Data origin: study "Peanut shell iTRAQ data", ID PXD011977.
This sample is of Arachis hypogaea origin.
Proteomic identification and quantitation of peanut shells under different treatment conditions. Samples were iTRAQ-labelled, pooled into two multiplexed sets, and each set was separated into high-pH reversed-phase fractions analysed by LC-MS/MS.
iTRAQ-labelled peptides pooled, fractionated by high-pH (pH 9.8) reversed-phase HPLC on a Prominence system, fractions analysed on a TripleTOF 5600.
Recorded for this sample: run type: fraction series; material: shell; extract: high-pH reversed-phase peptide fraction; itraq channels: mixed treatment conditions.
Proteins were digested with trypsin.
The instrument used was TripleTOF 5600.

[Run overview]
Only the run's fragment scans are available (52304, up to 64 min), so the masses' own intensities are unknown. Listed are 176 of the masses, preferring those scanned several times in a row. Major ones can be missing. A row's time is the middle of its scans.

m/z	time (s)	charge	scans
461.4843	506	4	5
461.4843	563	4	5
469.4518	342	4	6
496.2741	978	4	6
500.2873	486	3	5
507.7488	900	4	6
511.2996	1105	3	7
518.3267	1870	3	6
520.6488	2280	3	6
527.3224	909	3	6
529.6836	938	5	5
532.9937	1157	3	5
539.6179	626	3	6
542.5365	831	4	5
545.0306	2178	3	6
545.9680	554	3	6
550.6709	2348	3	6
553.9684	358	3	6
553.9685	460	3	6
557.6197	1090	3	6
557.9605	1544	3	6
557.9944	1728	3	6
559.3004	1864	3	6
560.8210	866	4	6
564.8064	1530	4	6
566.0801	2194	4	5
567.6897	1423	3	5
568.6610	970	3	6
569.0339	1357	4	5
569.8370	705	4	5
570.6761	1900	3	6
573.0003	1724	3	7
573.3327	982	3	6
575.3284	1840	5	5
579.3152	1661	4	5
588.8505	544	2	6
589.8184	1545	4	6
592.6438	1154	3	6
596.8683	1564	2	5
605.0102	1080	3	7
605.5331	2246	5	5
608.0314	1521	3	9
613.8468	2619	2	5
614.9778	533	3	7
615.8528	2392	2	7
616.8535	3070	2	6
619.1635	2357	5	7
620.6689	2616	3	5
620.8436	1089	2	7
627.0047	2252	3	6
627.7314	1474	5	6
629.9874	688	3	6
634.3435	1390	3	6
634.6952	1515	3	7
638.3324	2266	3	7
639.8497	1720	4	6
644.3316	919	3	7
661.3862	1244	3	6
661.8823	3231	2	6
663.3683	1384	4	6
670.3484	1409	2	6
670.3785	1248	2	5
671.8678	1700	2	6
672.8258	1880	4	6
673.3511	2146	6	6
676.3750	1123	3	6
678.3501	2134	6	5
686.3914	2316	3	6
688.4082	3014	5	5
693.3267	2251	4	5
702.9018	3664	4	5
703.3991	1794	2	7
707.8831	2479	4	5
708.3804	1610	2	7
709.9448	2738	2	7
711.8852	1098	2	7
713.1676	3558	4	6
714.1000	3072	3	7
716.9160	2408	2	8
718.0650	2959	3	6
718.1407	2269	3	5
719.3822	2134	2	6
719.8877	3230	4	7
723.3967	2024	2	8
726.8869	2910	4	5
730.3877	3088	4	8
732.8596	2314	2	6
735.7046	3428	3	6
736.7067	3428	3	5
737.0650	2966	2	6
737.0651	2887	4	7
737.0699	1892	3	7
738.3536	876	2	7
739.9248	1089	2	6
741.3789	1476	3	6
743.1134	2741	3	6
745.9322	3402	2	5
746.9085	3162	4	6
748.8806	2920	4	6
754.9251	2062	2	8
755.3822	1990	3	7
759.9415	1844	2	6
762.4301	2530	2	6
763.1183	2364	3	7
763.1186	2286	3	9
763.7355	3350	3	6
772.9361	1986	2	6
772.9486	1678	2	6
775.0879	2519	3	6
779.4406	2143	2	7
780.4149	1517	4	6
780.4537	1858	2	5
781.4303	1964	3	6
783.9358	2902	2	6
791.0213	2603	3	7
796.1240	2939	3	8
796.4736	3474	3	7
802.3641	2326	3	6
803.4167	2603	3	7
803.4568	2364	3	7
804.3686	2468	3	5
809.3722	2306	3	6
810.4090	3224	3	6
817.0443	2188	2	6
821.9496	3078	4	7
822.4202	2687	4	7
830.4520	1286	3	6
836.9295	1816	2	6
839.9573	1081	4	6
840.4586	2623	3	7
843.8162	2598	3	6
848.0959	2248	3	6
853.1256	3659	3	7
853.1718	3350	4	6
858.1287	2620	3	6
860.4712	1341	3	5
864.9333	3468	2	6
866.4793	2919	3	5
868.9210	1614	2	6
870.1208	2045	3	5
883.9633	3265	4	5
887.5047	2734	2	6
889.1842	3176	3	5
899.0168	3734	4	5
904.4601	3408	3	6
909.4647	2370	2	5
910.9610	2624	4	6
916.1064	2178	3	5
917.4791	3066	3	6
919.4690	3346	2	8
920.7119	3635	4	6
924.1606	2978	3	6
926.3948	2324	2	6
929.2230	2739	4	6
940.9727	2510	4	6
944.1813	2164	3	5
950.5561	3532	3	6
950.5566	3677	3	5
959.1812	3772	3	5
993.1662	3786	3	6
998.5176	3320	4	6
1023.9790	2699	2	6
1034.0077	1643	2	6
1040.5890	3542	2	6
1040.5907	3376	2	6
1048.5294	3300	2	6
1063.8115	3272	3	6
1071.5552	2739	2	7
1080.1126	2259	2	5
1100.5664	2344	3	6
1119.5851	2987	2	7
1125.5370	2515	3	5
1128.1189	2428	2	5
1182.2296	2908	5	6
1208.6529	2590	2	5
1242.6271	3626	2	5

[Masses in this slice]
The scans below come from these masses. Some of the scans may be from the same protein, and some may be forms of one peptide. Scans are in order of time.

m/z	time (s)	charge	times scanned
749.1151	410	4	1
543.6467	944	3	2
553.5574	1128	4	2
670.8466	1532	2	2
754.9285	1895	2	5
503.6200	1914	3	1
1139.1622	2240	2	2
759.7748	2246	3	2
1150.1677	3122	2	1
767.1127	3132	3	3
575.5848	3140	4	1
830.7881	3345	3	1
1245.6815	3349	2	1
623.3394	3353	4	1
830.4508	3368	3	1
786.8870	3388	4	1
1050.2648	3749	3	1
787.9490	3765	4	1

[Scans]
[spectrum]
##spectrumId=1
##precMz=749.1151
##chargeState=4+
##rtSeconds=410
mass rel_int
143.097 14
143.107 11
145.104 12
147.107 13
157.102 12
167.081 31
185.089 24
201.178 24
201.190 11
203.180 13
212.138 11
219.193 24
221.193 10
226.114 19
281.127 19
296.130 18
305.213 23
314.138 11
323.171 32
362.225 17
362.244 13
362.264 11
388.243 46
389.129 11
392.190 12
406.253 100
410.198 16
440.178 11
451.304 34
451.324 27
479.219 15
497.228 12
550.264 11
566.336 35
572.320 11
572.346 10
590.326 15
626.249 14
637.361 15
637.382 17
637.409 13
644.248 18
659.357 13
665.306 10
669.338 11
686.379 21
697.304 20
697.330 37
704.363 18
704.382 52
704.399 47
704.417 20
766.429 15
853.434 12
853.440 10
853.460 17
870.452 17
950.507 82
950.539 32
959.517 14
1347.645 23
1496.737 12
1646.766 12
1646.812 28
Annotated peaks: 451.324 is y1 +K[+304.2054], 566.336 is y2 +D, 637.382 is y3 +A, 766.429 is y4 +E, 853.460 is y5 +S, 950.507 is y6 +P, 1646.812 is y13, 406.253 is b1 +[+304.2054]-T, 704.382 is b4 +PSN, 959.517 is b7 +PSA, 1347.645 is b11, 686.379 is b4-H2O, 870.452 is b6-H2O, 323.171 is PPQ internal, 389.129 is SDAD internal, 305.213 is tag ion
Best candidate: [+304.2054]-TPSNPSASDADPPQSSAEPSEADK[+304.2054] - very likely, 90%
Source protein: protein-serine/threonine phosphatase (DS421_19g636260, A0A6B9V2J6)

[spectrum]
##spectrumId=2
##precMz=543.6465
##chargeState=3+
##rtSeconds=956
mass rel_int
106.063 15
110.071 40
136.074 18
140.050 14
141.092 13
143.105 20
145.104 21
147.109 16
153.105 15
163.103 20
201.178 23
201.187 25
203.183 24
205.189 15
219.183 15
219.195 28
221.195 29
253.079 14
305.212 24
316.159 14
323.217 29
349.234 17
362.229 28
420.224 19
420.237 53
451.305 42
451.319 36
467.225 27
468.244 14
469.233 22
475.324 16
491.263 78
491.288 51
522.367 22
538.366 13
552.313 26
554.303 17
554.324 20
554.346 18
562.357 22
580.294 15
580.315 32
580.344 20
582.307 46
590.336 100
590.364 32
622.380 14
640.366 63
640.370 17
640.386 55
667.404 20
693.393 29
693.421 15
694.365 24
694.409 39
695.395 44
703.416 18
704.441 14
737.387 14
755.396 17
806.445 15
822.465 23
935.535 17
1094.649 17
Annotated peaks: 640.370 is y6, 420.237 is b1 +[+304.2054]-D, 590.336 is b3 +AV, 703.416 is b4 +I, 316.159 is y3-NH3, 622.380 is y6-H2O, 737.387 is y7-NH3, 562.357 is a3, 305.212 is tag ion
Best candidate: [+304.2054]-DAVITANPPLSAR - very likely, 90%
Source protein: Alpha/beta hydrolase fold-3 domain-containing protein (Ahy_B04g072611, A0A444ZNF3)

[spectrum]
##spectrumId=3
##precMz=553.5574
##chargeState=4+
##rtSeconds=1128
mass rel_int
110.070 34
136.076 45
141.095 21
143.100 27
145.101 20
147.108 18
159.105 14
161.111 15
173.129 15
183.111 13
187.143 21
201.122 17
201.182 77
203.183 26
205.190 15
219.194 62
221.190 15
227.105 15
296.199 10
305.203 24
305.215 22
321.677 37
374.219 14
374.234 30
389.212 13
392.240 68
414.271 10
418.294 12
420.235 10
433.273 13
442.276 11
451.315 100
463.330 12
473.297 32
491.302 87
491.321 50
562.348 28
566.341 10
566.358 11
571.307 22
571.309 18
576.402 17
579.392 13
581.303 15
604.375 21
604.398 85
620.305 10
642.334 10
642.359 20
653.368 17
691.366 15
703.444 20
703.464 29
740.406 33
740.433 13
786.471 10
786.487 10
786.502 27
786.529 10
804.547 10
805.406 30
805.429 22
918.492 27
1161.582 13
Annotated peaks: 451.315 is y1 +K[+304.2054], 442.276 is b1 +[+304.2054]-H, 571.309 is b2 +E, 642.359 is b3 +A, 321.677 is b3++, 805.406 is b4 +Y, 918.492 is b5 +L, 1161.582 is b8 +AGD, 581.303 is b8++, 562.348 is y2-NH3, 414.271 is a1, 110.070 is imm. H, 136.076 is imm. Y
Best candidate: [+304.2054]-HEAYLAGDIGTSLQK[+304.2054] - near certain, 99%
Source protein: protein-serine/threonine phosphatase (DS421_19g636260, A0A6B9V2J6)

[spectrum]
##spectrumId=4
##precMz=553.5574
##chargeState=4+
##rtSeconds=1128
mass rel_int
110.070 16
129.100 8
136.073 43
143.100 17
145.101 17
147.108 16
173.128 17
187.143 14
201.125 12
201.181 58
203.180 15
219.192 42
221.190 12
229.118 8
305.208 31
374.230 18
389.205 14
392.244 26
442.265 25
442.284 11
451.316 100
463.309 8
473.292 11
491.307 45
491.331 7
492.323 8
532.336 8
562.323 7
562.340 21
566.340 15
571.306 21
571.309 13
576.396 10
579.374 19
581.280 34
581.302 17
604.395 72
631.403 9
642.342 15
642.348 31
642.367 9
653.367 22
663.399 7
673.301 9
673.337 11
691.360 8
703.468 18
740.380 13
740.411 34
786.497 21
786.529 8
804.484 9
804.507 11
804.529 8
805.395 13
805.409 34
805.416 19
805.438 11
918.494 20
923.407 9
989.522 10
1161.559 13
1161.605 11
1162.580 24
Same precursor as scan 3 and at about the same time. Shared peaks include scan 3's b1, b2, b3, b4, b5, b8, b8++ and y1.
Annotated peaks: 451.316 is y1 +K[+304.2054], 579.374 is y2 +Q, 442.265 is b1 +[+304.2054]-H, 571.309 is b2 +E, 642.348 is b3 +A, 805.416 is b4 +Y, 918.494 is b5 +L, 989.522 is b6 +A, 1161.605 is b8 +GD, 581.302 is b8++, 562.340 is y2-NH3, 110.070 is imm. H, 136.073 is imm. Y
Best candidate: [+304.2054]-HEAYLAGDIGTSLQK[+304.2054] - near certain, 99%
Source protein: protein-serine/threonine phosphatase (DS421_19g636260, A0A6B9V2J6)

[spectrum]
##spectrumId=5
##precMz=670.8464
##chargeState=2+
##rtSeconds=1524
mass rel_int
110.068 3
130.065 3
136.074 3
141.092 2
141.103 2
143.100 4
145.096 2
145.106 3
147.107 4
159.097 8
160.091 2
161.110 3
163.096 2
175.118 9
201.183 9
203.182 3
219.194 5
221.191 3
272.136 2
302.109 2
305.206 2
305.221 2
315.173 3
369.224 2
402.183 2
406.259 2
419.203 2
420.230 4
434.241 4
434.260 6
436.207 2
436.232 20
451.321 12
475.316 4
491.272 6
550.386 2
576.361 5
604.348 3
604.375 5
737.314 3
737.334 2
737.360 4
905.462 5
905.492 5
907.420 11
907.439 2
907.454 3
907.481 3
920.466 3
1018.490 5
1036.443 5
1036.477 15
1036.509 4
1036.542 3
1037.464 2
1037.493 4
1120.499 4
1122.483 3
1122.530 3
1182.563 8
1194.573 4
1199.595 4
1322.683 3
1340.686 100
Annotated peaks: 175.118 is y1 +R, 436.232 is y3 +FN, 737.334 is y5 +WD, 907.439 is y7 +GI, 434.260 is b1 +[+304.2054]-E, 491.272 is b2 +G, 905.462 is b5 +IWD, 272.136 is y2-NH3, 419.203 is y3-NH3, 406.259 is a1, 576.361 is a3, 1340.686 is prec
Best candidate: [+304.2054]-EGIWDFNR - near certain, 98%
Source protein: 4-alpha-glucanotransferase (Ahy_A06g028750, A0A445CRL1)

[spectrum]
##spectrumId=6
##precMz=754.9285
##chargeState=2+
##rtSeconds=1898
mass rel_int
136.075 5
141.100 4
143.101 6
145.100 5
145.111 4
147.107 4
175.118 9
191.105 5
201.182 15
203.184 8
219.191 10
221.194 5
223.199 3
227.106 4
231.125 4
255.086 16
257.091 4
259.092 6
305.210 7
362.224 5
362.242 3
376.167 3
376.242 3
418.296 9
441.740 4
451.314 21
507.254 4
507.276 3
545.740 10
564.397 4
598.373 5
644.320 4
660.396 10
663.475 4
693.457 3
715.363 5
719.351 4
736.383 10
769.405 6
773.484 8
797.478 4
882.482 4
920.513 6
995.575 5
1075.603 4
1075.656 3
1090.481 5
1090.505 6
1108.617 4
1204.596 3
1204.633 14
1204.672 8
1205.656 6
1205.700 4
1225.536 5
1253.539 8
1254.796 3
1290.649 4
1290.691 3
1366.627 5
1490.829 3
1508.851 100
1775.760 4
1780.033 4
Annotated peaks: 175.118 is y1 +R, 736.383 is y6, 920.513 is y8 +AI, 660.396 is b5, 773.484 is b6 +I, 719.351 is y6-NH3, 1508.851 is prec
Best candidate: [+304.2054]-GAGVAIPMFSVR - very likely, 90%
Source protein: 4-alpha-glucanotransferase (Ahy_A06g028750, A0A445CRL1)

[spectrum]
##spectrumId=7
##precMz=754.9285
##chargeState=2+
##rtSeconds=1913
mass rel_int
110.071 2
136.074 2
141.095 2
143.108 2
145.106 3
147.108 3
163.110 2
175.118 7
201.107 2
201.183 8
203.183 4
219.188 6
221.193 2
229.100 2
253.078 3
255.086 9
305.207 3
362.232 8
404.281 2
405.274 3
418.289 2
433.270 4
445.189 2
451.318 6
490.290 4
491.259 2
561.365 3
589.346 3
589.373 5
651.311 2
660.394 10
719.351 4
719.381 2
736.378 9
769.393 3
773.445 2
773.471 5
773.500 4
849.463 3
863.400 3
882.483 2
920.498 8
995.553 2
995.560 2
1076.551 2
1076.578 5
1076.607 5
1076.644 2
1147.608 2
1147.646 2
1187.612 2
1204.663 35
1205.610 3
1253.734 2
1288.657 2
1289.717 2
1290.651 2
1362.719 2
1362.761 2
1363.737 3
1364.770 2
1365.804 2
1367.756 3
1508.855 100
Same precursor as scan 6 and at about the same time. Recurring here: scan 6's b5, b6, y1, y6 and y8.
Annotated peaks: 175.118 is y1 +R, 736.378 is y6, 849.463 is y7 +I, 920.498 is y8 +A, 1076.578 is y10 +GV, 362.232 is b1 +[+304.2054]-G, 433.270 is b2 +A, 490.290 is b3 +G, 660.394 is b5 +VA, 773.471 is b6 +I, 491.259 is y4-NH3, 719.351 is y6-NH3, 405.274 is a2, 1508.855 is prec
Best candidate: [+304.2054]-GAGVAIPMFSVR - near certain, 99%
Source protein: 4-alpha-glucanotransferase (Ahy_A06g028750, A0A445CRL1)

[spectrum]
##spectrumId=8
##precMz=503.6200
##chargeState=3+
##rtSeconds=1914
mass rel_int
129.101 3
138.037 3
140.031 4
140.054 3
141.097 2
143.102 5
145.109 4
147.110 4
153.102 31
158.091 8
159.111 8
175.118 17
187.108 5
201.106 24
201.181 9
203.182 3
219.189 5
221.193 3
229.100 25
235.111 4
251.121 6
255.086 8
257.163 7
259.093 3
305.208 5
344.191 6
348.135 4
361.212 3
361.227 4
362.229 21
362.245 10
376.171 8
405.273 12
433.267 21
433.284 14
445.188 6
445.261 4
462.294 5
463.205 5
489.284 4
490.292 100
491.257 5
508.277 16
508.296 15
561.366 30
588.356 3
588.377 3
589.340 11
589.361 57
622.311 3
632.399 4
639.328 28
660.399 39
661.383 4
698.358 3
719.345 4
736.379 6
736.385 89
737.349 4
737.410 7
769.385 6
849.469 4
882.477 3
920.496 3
Same neutral mass as scan 6, at another charge and at about the same time. Recurring here: scan 6's b5, y1, y6 and y8.
Annotated peaks: 175.118 is y1 +R, 361.212 is y3 +SV, 508.296 is y4 +F, 639.328 is y5 +M, 736.379 is y6 +P, 849.469 is y7 +I, 920.496 is y8 +A, 362.229 is b1 +[+304.2054]-G, 433.267 is b2 +A, 490.292 is b3 +G, 589.361 is b4 +V, 660.399 is b5 +A, 158.091 is y1-NH3, 257.163 is y2-NH3, 344.191 is y3-NH3, 491.257 is y4-NH3, 622.311 is y5-NH3, 719.345 is y6-NH3, 405.273 is a2, 462.294 is a3, 561.366 is a4, 632.399 is a5, 159.111 is SV-CO internal, 187.108 is SV internal, 201.106 is PM-CO internal, 229.100 is PM internal, 376.171 is PMF internal
Best candidate: [+304.2054]-GAGVAIPMFSVR - near certain, 99%
Source protein: 4-alpha-glucanotransferase (Ahy_A06g028750, A0A445CRL1)

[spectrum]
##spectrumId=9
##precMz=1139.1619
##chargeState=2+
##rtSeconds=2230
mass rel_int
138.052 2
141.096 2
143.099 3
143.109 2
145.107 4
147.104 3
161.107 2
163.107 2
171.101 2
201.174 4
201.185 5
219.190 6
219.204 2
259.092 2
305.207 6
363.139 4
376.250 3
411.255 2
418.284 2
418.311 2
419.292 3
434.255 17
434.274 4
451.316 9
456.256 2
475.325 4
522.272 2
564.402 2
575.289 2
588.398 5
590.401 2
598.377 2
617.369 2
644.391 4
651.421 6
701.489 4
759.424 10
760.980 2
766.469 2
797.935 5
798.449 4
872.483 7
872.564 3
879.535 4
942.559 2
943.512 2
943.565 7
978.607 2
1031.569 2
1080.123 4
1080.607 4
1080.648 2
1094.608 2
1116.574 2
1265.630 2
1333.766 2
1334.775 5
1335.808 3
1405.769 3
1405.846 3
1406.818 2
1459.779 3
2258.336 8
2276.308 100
Annotated peaks: 451.316 is y1 +K[+304.2054], 564.402 is y2 +L, 766.469 is y4 +DS, 879.535 is y5 +I, 978.607 is y6 +V, 1334.775 is y10, 1405.846 is y11 +A, 434.255 is b1 +[+304.2054]-E, 644.391 is b3 +PL, 759.424 is b4 +D
Best candidate: [+304.2054]-EPLDIAPGTTVIDSLK[+304.2054] - near certain, 99%
Source protein: phosphoribosylformylglycinamidine synthase (Ahy_A08g040231, A0A445BYL8)

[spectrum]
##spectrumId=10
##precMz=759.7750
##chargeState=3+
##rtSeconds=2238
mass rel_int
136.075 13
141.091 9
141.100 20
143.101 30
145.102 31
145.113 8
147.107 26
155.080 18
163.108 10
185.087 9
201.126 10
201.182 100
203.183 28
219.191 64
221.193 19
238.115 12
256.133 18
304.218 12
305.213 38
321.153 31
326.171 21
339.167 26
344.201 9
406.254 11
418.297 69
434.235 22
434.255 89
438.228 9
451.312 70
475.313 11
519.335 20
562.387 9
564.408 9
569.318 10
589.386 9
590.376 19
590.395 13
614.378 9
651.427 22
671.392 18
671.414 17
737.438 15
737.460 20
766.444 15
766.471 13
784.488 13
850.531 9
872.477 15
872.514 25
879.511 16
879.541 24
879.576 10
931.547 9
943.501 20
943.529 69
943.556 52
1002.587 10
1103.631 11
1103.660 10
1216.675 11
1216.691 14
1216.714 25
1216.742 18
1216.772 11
The same neutral mass as scan 9, at another charge and at about the same time. Shared peaks include scan 9's b1, y1, y2, y4 and y5.
Annotated peaks: 451.312 is y1 +K[+304.2054], 564.408 is y2 +L, 651.427 is y3 +S, 766.471 is y4 +D, 879.541 is y5 +I, 434.255 is b1 +[+304.2054]-E, 872.514 is b5, 943.529 is b6 +A, 406.254 is a1, 326.171 is PLD internal, 305.213 is tag ion
Best candidate: [+304.2054]-EPLDIAPGTTVIDSLK[+304.2054] - near certain, 99%
Source protein: phosphoribosylformylglycinamidine synthase (Ahy_A08g040231, A0A445BYL8)

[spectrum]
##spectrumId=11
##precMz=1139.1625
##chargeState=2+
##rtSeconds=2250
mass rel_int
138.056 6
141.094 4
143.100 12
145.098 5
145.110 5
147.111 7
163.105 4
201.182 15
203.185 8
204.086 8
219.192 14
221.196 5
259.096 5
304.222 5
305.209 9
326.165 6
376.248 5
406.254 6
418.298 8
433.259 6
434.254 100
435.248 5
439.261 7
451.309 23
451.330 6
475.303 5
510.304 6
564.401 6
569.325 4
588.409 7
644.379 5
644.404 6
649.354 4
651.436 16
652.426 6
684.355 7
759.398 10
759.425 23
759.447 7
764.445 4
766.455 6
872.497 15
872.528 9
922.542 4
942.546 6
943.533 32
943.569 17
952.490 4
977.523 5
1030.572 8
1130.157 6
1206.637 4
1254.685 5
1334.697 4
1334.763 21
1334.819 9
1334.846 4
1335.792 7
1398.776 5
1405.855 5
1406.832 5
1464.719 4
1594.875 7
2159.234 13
The same precursor as scan 9 and at about the same time. Shared peaks include scan 9's b1, b3, b4, y2, y4 and y10.
Annotated peaks: 564.401 is y2 +LK[+304.2054], 651.436 is y3 +S, 766.455 is y4 +D, 1334.763 is y10, 922.542 is y15++, 434.254 is b1 +[+304.2054]-E, 644.404 is b3 +PL, 759.425 is b4 +D, 872.497 is b5 +I, 943.533 is b6 +A, 1398.776 is b11, 406.254 is a1, 1130.157 is prec-H2O++, 569.325 is PGTTVI internal
Best candidate: [+304.2054]-EPLDIAPGTTVIDSLK[+304.2054] - near certain, 99%
Source protein: phosphoribosylformylglycinamidine synthase (Ahy_A08g040231, A0A445BYL8)

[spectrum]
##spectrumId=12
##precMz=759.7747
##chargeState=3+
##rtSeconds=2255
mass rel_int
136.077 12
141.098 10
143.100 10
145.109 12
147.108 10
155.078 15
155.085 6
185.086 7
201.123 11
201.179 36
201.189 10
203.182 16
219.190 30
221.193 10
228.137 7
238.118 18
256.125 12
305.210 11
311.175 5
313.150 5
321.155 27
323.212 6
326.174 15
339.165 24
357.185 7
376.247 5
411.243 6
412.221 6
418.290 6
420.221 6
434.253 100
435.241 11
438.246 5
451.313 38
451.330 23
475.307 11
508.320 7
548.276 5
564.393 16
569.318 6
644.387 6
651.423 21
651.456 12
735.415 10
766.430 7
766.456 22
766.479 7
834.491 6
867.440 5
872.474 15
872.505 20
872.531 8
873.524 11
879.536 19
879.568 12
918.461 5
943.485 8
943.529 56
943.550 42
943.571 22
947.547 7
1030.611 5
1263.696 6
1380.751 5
Same precursor as scan 10 and at about the same time. Recurring here: that scan's b1, b5, b6, y1, y3, y4 and y5.
Annotated peaks: 451.313 is y1 +K[+304.2054], 564.393 is y2 +L, 651.423 is y3 +S, 766.456 is y4 +D, 879.536 is y5 +I, 434.253 is b1 +[+304.2054]-E, 644.387 is b3 +PL, 872.505 is b5 +DI, 943.550 is b6 +A, 1380.751 is b11-H2O, 238.118 is PGT-H2O internal, 256.125 is PGT internal, 305.210 is tag ion
Best candidate: [+304.2054]-EPLDIAPGTTVIDSLK[+304.2054] - near certain, 99%
Source protein: phosphoribosylformylglycinamidine synthase (Ahy_A08g040231, A0A445BYL8)

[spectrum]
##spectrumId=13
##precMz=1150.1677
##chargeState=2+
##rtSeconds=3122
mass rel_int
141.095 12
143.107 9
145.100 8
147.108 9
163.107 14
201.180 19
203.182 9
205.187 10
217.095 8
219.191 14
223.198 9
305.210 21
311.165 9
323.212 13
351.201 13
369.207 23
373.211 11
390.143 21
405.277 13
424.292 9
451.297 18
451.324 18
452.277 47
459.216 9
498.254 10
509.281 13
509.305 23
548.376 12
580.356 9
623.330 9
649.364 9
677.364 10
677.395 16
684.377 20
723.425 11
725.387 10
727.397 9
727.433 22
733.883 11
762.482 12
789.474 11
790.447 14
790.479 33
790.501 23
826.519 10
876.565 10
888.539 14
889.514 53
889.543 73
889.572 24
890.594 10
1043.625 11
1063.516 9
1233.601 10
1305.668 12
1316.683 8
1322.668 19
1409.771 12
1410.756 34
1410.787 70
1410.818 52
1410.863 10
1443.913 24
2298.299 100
Annotated peaks: 451.324 is y1 +K[+304.2054], 580.356 is y2 +E, 727.433 is y3 +F, 1410.787 is y10, 452.277 is b1 +[+304.2054]-F, 509.305 is b2 +G, 677.395 is b4 +PA, 790.479 is b5 +L, 889.543 is b6 +V, 1043.625 is b8 +PG, 424.292 is a1, 762.482 is a5, 677.364 is PVSFVF internal
Best candidate: [+304.2054]-FGPALVPGPVSFVFEK[+304.2054] - near certain, 99%
Source protein: Plasma membrane-associated cation-binding protein (Ahy_B04g070361, A0A444ZGE9)

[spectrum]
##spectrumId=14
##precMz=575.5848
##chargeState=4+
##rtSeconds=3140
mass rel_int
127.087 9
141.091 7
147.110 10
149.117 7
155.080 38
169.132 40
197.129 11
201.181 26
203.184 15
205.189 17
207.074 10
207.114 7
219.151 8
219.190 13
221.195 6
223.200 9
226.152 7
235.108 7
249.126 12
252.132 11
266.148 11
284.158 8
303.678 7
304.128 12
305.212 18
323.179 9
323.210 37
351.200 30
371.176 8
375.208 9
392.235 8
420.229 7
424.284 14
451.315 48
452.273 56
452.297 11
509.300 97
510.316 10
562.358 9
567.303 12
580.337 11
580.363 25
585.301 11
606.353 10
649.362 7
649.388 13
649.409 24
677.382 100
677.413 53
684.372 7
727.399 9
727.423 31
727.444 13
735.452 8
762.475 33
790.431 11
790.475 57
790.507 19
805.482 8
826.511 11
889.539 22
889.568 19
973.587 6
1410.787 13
The same neutral mass as scan 13, in a different charge state and at about the same time. Recurring here: scan 13's b2, b4, b5, b6, y1, y2, y3 and y10.
Annotated peaks: 451.315 is y1 +K[+304.2054], 580.363 is y2 +E, 727.423 is y3 +F, 580.337 is y7++, 1410.787 is y10 +PGP, 452.273 is b1 +[+304.2054]-F, 509.300 is b2 +G, 606.353 is b3 +P, 677.382 is b4 +A, 790.475 is b5 +L, 889.539 is b6 +V, 562.358 is y2-H2O, 424.284 is a1, 762.475 is a5, 127.087 is GP-CO internal, 155.080 is GP internal, 169.132 is VP-CO internal, 197.129 is VP internal, 207.114 is SF-CO internal, 235.108 is SF internal, 252.132 is PGP internal, 266.148 is PVS-H2O internal, 284.158 is PVS internal, 351.200 is VPGP internal, 585.301 is PGPVSF internal, 305.212 is tag ion
Best candidate: [+304.2054]-FGPALVPGPVSFVFEK[+304.2054] - near certain, 99%
Source protein: Plasma membrane-associated cation-binding protein (Ahy_B04g070361, A0A444ZGE9)

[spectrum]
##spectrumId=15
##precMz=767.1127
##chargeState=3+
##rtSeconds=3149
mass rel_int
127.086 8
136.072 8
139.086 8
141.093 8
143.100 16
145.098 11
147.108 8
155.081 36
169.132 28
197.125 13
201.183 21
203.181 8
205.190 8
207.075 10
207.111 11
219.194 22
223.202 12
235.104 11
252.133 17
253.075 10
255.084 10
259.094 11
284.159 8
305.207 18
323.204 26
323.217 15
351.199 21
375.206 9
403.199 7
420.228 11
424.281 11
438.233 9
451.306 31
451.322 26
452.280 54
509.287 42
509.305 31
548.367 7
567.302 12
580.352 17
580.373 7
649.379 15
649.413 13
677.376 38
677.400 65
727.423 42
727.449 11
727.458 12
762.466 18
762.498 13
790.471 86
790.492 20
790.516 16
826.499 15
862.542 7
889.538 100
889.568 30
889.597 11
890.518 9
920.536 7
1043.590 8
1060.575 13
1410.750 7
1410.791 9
The same neutral mass as scan 13, at another charge and at about the same time. The peaks in common include that scan's b2, b4, b5, b6, y1, y2, y3 and y10.
Annotated peaks: 451.322 is y1 +K[+304.2054], 580.352 is y2 +E, 727.423 is y3 +F, 826.499 is y4 +V, 1410.791 is y10, 452.280 is b1 +[+304.2054]-F, 509.305 is b2 +G, 677.400 is b4 +PA, 790.471 is b5 +L, 889.538 is b6 +V, 1043.590 is y6-NH3, 424.281 is a1, 252.133 is PGP internal, 284.159 is PVS internal, 438.233 is PGPVS internal
Best candidate: [+304.2054]-FGPALVPGPVSFVFEK[+304.2054] - near certain, 99%
Source protein: Plasma membrane-associated cation-binding protein (Ahy_B04g070361, A0A444ZGE9)

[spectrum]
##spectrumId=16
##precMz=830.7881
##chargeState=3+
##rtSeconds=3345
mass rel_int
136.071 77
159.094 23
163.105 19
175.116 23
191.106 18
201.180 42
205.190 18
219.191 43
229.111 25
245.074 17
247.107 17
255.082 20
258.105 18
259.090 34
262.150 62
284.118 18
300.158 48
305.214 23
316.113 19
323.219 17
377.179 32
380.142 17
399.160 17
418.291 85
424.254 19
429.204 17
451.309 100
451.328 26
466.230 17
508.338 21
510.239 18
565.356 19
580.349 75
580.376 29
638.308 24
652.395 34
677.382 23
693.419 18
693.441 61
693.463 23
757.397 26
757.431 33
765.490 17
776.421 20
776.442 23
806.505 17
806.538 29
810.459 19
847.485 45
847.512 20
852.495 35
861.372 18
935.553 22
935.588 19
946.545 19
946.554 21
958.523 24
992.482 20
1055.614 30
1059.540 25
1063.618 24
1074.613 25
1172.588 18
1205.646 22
Annotated peaks: 175.116 is y1 +R, 262.150 is y2 +S, 377.179 is y3 +N[+0.9840], 757.431 is y7, 1059.540 is y10 +TSN, 677.382 is b4, 776.442 is b5 +V, 847.485 is b6 +A, 946.554 is b7 +V, 1074.613 is b8 +Q, 1205.646 is b9 +M, 305.214 is tag ion
Best candidate: [+304.2054]-SGDLVAVQMILTSNPLAVN[+0.9840]SR - near certain, 98%
Source protein: Uncharacterized protein (Ahy_Scaffold1g107333, A0A444WVE0)

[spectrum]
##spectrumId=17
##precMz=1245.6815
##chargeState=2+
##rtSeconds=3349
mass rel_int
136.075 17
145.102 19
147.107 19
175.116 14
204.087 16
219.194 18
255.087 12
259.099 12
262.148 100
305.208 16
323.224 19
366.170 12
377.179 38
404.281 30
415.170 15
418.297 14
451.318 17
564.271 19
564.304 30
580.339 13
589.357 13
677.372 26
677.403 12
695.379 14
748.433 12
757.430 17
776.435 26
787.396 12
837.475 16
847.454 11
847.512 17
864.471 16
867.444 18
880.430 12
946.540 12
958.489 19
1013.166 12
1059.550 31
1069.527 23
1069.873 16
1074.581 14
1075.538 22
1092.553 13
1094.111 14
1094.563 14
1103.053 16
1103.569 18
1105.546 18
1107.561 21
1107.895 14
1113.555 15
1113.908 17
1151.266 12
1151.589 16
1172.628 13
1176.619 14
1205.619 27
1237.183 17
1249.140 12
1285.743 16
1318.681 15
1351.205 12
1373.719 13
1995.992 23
The same neutral mass as scan 16, in a different charge state and at about the same time. Shared peaks include that scan's b5, b7, b9, y1, y2, y3, y7 and y10.
Annotated peaks: 175.116 is y1 +R, 262.148 is y2 +S, 377.179 is y3 +N[+0.9840], 757.430 is y7, 958.489 is y9 +SN, 1059.550 is y10 +T, 1172.628 is y11 +L, 564.304 is b3 +[+304.2054]-SGD, 677.372 is b4 +L, 776.435 is b5 +V, 946.540 is b7 +AV, 1205.619 is b9 +QM, 1237.183 is prec-NH3++
Best candidate: [+304.2054]-SGDLVAVQMILTSNPLAVN[+0.9840]SR - near certain, 98%
Source protein: Uncharacterized protein (Ahy_Scaffold1g107333, A0A444WVE0)

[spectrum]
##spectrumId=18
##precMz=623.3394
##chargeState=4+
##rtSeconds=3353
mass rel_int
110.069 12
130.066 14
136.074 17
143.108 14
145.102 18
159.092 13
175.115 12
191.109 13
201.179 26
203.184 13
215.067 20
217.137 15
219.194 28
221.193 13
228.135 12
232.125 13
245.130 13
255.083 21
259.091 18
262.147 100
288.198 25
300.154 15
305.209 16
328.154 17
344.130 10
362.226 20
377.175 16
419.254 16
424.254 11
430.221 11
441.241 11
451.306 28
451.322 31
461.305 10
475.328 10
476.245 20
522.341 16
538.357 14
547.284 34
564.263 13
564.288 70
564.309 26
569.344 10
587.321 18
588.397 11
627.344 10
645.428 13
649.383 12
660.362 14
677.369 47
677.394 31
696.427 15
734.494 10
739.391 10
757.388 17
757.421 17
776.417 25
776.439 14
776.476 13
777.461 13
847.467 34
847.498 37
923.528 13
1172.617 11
The same neutral mass as scan 16, in a different charge state and at about the same time. The peaks in common include that scan's b4, b5, b6, y1, y2, y3 and y7.
Annotated peaks: 175.115 is y1 +R, 262.147 is y2 +S, 377.175 is y3 +N[+0.9840], 476.245 is y4 +V, 547.284 is y5 +A, 660.362 is y6 +L, 757.421 is y7 +P, 1172.617 is y11, 564.288 is b3 +[+304.2054]-SGD, 677.369 is b4 +L, 776.439 is b5 +V, 847.498 is b6 +A, 739.391 is y7-H2O, 305.209 is tag ion
Best candidate: [+304.2054]-SGDLVAVQMILTSNPLAVN[+0.9840]SR - near certain, 99%
Source protein: Uncharacterized protein (Ahy_Scaffold1g107333, A0A444WVE0)

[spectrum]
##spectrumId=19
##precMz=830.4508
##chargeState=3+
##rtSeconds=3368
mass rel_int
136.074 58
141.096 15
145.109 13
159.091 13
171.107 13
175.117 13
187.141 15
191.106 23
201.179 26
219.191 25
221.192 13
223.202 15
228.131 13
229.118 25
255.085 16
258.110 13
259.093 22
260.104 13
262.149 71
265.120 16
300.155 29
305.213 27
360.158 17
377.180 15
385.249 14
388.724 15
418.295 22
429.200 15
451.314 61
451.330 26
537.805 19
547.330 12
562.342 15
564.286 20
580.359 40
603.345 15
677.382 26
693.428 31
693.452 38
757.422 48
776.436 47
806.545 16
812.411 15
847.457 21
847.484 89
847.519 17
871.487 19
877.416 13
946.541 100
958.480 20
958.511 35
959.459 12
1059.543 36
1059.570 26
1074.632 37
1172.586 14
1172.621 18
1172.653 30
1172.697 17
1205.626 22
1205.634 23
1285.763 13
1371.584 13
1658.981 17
Against scan 18, the neutral mass is about 1.00 Da lighter. The peaks in common include scan 18's b3, b5, b6, y1 and y2.
Annotated peaks: 175.117 is y1 +R, 262.149 is y2 +S, 564.286 is b3 +[+304.2054]-SGD, 776.436 is b5 +LV, 847.484 is b6 +A, 946.541 is b7 +V, 1205.634 is b9 +QM
Best candidate: [+304.2054]-SGDLVAVQMILTSNPLAVNSR - very likely, 90%
Source protein: Uncharacterized protein (Ahy_Scaffold1g107333, A0A444WVE0)

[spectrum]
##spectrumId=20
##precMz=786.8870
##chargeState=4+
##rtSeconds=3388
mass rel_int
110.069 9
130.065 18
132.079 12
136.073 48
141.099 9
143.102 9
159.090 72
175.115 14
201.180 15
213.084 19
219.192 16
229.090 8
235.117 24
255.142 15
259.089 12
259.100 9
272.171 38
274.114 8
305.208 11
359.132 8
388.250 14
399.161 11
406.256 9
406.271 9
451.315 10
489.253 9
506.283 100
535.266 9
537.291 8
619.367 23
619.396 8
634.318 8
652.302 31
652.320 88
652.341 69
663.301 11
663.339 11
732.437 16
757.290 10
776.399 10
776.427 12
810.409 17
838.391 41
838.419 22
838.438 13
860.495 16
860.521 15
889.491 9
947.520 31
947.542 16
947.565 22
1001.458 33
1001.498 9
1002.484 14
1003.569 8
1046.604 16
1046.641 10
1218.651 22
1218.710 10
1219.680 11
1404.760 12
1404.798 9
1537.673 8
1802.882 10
Annotated peaks: 175.115 is y1 +R, 272.171 is y2 +P, 506.283 is y4 +PH, 619.367 is y5 +L, 732.437 is y6 +L, 860.521 is y8 +GA, 947.542 is y9 +S, 1046.604 is y10 +V, 1218.651 is y12 +GD, 1404.760 is y13 +W, 1802.882 is y16 +PDW, 406.256 is b1 +[+304.2054]-T, 537.291 is b2 +M, 652.320 is b3 +D, 838.419 is b4 +W, 1001.458 is b5 +Y, 255.142 is y2-NH3, 489.253 is y4-NH3, 634.318 is b3-H2O, 1537.673 is b10-NH3, 810.409 is a4, 213.084 is PD internal, 229.090 is NN internal, 235.117 is PH internal, 359.132 is WGD internal, 399.161 is PDW internal, 757.290 is PDWWGD internal, 110.069 is imm. H, 136.073 is imm. Y, 159.090 is imm. W, 305.208 is tag ion
Best candidate: [+304.2054]-TMDWYINNPDWWGDVSGALLPHPR - near certain, 99%
Source protein: UDP-glucose 4,6-dehydratase (Ahy_A07g037085, A0A445CHU1)

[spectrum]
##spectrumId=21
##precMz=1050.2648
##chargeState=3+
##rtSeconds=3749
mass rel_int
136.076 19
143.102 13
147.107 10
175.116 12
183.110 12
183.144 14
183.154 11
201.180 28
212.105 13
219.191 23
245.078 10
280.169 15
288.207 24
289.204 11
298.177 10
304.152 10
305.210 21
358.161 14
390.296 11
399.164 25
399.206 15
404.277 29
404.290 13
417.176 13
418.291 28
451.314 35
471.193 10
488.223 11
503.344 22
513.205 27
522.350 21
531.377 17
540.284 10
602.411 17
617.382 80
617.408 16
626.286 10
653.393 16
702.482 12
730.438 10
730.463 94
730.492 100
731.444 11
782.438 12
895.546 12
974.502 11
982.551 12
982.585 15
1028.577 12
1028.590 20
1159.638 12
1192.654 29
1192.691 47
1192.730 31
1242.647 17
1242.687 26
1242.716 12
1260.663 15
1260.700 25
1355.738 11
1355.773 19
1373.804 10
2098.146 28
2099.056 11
Annotated peaks: 451.314 is y1 +K[+304.2054], 522.350 is y2 +A, 653.393 is y3 +M, 782.438 is y4 +E, 982.551 is y6 +SI, 1192.691 is y8 +PI, 404.277 is b1 +[+304.2054]-V, 503.344 is b2 +V, 617.382 is b3 +N, 730.463 is b4 +I, 1028.590 is b7 +PNS, 1159.638 is b8 +M, 1260.700 is b9 +T, 1373.804 is b10 +I, 1242.687 is b9-H2O, 1355.773 is b10-H2O, 358.161 is LDE internal, 305.210 is tag ion
Best candidate: [+304.2054]-VVNIPNSMTILDELLPISIEMAK[+304.2054] - near certain, 99%
Source protein: UDP-glucose 4,6-dehydratase (Ahy_A07g037085, A0A445CHU1)

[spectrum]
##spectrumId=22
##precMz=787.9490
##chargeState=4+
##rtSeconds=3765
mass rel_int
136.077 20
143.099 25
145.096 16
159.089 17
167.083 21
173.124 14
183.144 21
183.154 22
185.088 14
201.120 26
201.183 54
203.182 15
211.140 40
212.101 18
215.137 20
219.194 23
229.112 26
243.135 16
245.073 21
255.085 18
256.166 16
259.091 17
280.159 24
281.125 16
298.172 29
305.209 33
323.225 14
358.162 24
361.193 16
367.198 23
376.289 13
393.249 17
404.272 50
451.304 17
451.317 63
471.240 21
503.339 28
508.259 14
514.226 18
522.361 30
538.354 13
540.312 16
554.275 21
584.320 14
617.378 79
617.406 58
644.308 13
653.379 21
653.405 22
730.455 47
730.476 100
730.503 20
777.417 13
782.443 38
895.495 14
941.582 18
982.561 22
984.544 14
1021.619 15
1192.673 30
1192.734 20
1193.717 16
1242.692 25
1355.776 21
The same neutral mass as scan 21, in a different charge state and at about the same time. Shared peaks include scan 21's b4, y1, y2, y3, y4, y6 and y8.
Annotated peaks: 451.317 is y1 +K[+304.2054], 522.361 is y2 +A, 653.405 is y3 +M, 782.443 is y4 +E, 982.561 is y6 +SI, 1192.673 is y8 +PI, 653.379 is y9++ +L, 617.406 is b3 +[+304.2054]-VVN, 730.476 is b4 +I, 941.582 is b6 +PN, 1242.692 is b9-H2O, 1355.776 is b10-H2O, 376.289 is a1, 358.162 is LDE internal, 644.308 is PNSMTI internal
Best candidate: [+304.2054]-VVNIPNSMTILDELLPISIEMAK[+304.2054] - very likely, 90%
Source protein: UDP-glucose 4,6-dehydratase (Ahy_A07g037085, A0A445CHU1)

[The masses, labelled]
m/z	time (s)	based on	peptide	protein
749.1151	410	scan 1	[+304.2054]-TPSNPSASDADPPQSSAEPSEADK[+304.2054]	protein-serine/threonine phosphatase (A0A6B9V2J6)
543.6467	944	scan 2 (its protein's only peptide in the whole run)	[+304.2054]-DAVITANPPLSAR	Alpha/beta hydrolase fold-3 domain-containing protein (A0A444ZNF3) (rests on one peptide)
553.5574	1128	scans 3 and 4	[+304.2054]-HEAYLAGDIGTSLQK[+304.2054]	protein-serine/threonine phosphatase (A0A6B9V2J6)
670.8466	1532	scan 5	[+304.2054]-EGIWDFNR	4-alpha-glucanotransferase (A0A445CRL1)
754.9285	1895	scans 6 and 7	[+304.2054]-GAGVAIPMFSVR	4-alpha-glucanotransferase (A0A445CRL1)
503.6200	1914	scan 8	[+304.2054]-GAGVAIPMFSVR	4-alpha-glucanotransferase (A0A445CRL1)
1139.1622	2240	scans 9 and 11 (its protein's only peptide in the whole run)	[+304.2054]-EPLDIAPGTTVIDSLK[+304.2054]	phosphoribosylformylglycinamidine synthase (A0A445BYL8) (rests on one peptide)
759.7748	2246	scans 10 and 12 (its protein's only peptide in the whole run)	[+304.2054]-EPLDIAPGTTVIDSLK[+304.2054]	phosphoribosylformylglycinamidine synthase (A0A445BYL8) (rests on one peptide)
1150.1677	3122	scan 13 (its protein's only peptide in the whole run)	[+304.2054]-FGPALVPGPVSFVFEK[+304.2054]	Plasma membrane-associated cation-binding protein (A0A444ZGE9) (rests on one peptide)
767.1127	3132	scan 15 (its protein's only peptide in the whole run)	[+304.2054]-FGPALVPGPVSFVFEK[+304.2054]	Plasma membrane-associated cation-binding protein (A0A444ZGE9) (rests on one peptide)
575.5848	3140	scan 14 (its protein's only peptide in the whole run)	[+304.2054]-FGPALVPGPVSFVFEK[+304.2054]	Plasma membrane-associated cation-binding protein (A0A444ZGE9) (rests on one peptide)
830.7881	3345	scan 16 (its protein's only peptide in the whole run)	[+304.2054]-SGDLVAVQMILTSNPLAVN[+0.9840]SR	Uncharacterized protein (A0A444WVE0) (rests on one peptide)
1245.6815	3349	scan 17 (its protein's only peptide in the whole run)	[+304.2054]-SGDLVAVQMILTSNPLAVN[+0.9840]SR	Uncharacterized protein (A0A444WVE0) (rests on one peptide)
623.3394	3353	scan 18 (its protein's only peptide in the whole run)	[+304.2054]-SGDLVAVQMILTSNPLAVN[+0.9840]SR	Uncharacterized protein (A0A444WVE0) (rests on one peptide)
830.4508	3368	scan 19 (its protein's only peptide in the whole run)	[+304.2054]-SGDLVAVQMILTSNPLAVNSR	Uncharacterized protein (A0A444WVE0) (rests on one peptide)
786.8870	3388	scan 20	[+304.2054]-TMDWYINNPDWWGDVSGALLPHPR	UDP-glucose 4,6-dehydratase (A0A445CHU1)
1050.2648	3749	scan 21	[+304.2054]-VVNIPNSMTILDELLPISIEMAK[+304.2054]	UDP-glucose 4,6-dehydratase (A0A445CHU1)
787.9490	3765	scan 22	[+304.2054]-VVNIPNSMTILDELLPISIEMAK[+304.2054]	UDP-glucose 4,6-dehydratase (A0A445CHU1)

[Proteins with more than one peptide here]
- Scans 1, 3 and 4: 2 peptides of protein-serine/threonine phosphatase (DS421_19g636260, A0A6B9V2J6). These scans cover residues 79-93 and 330-353 of its 361 residues.
- Scans 5, 6, 7 and 8: 2 peptides of 4-alpha-glucanotransferase (Ahy_A06g028750, A0A445CRL1). These scans cover residues 249-260 and 579-586 of its 942 residues.
- Scans 20, 21 and 22: 2 peptides of UDP-glucose 4,6-dehydratase (Ahy_A07g037085, A0A445CHU1). These scans cover residues 327-350 and 574-596 of its 685 residues.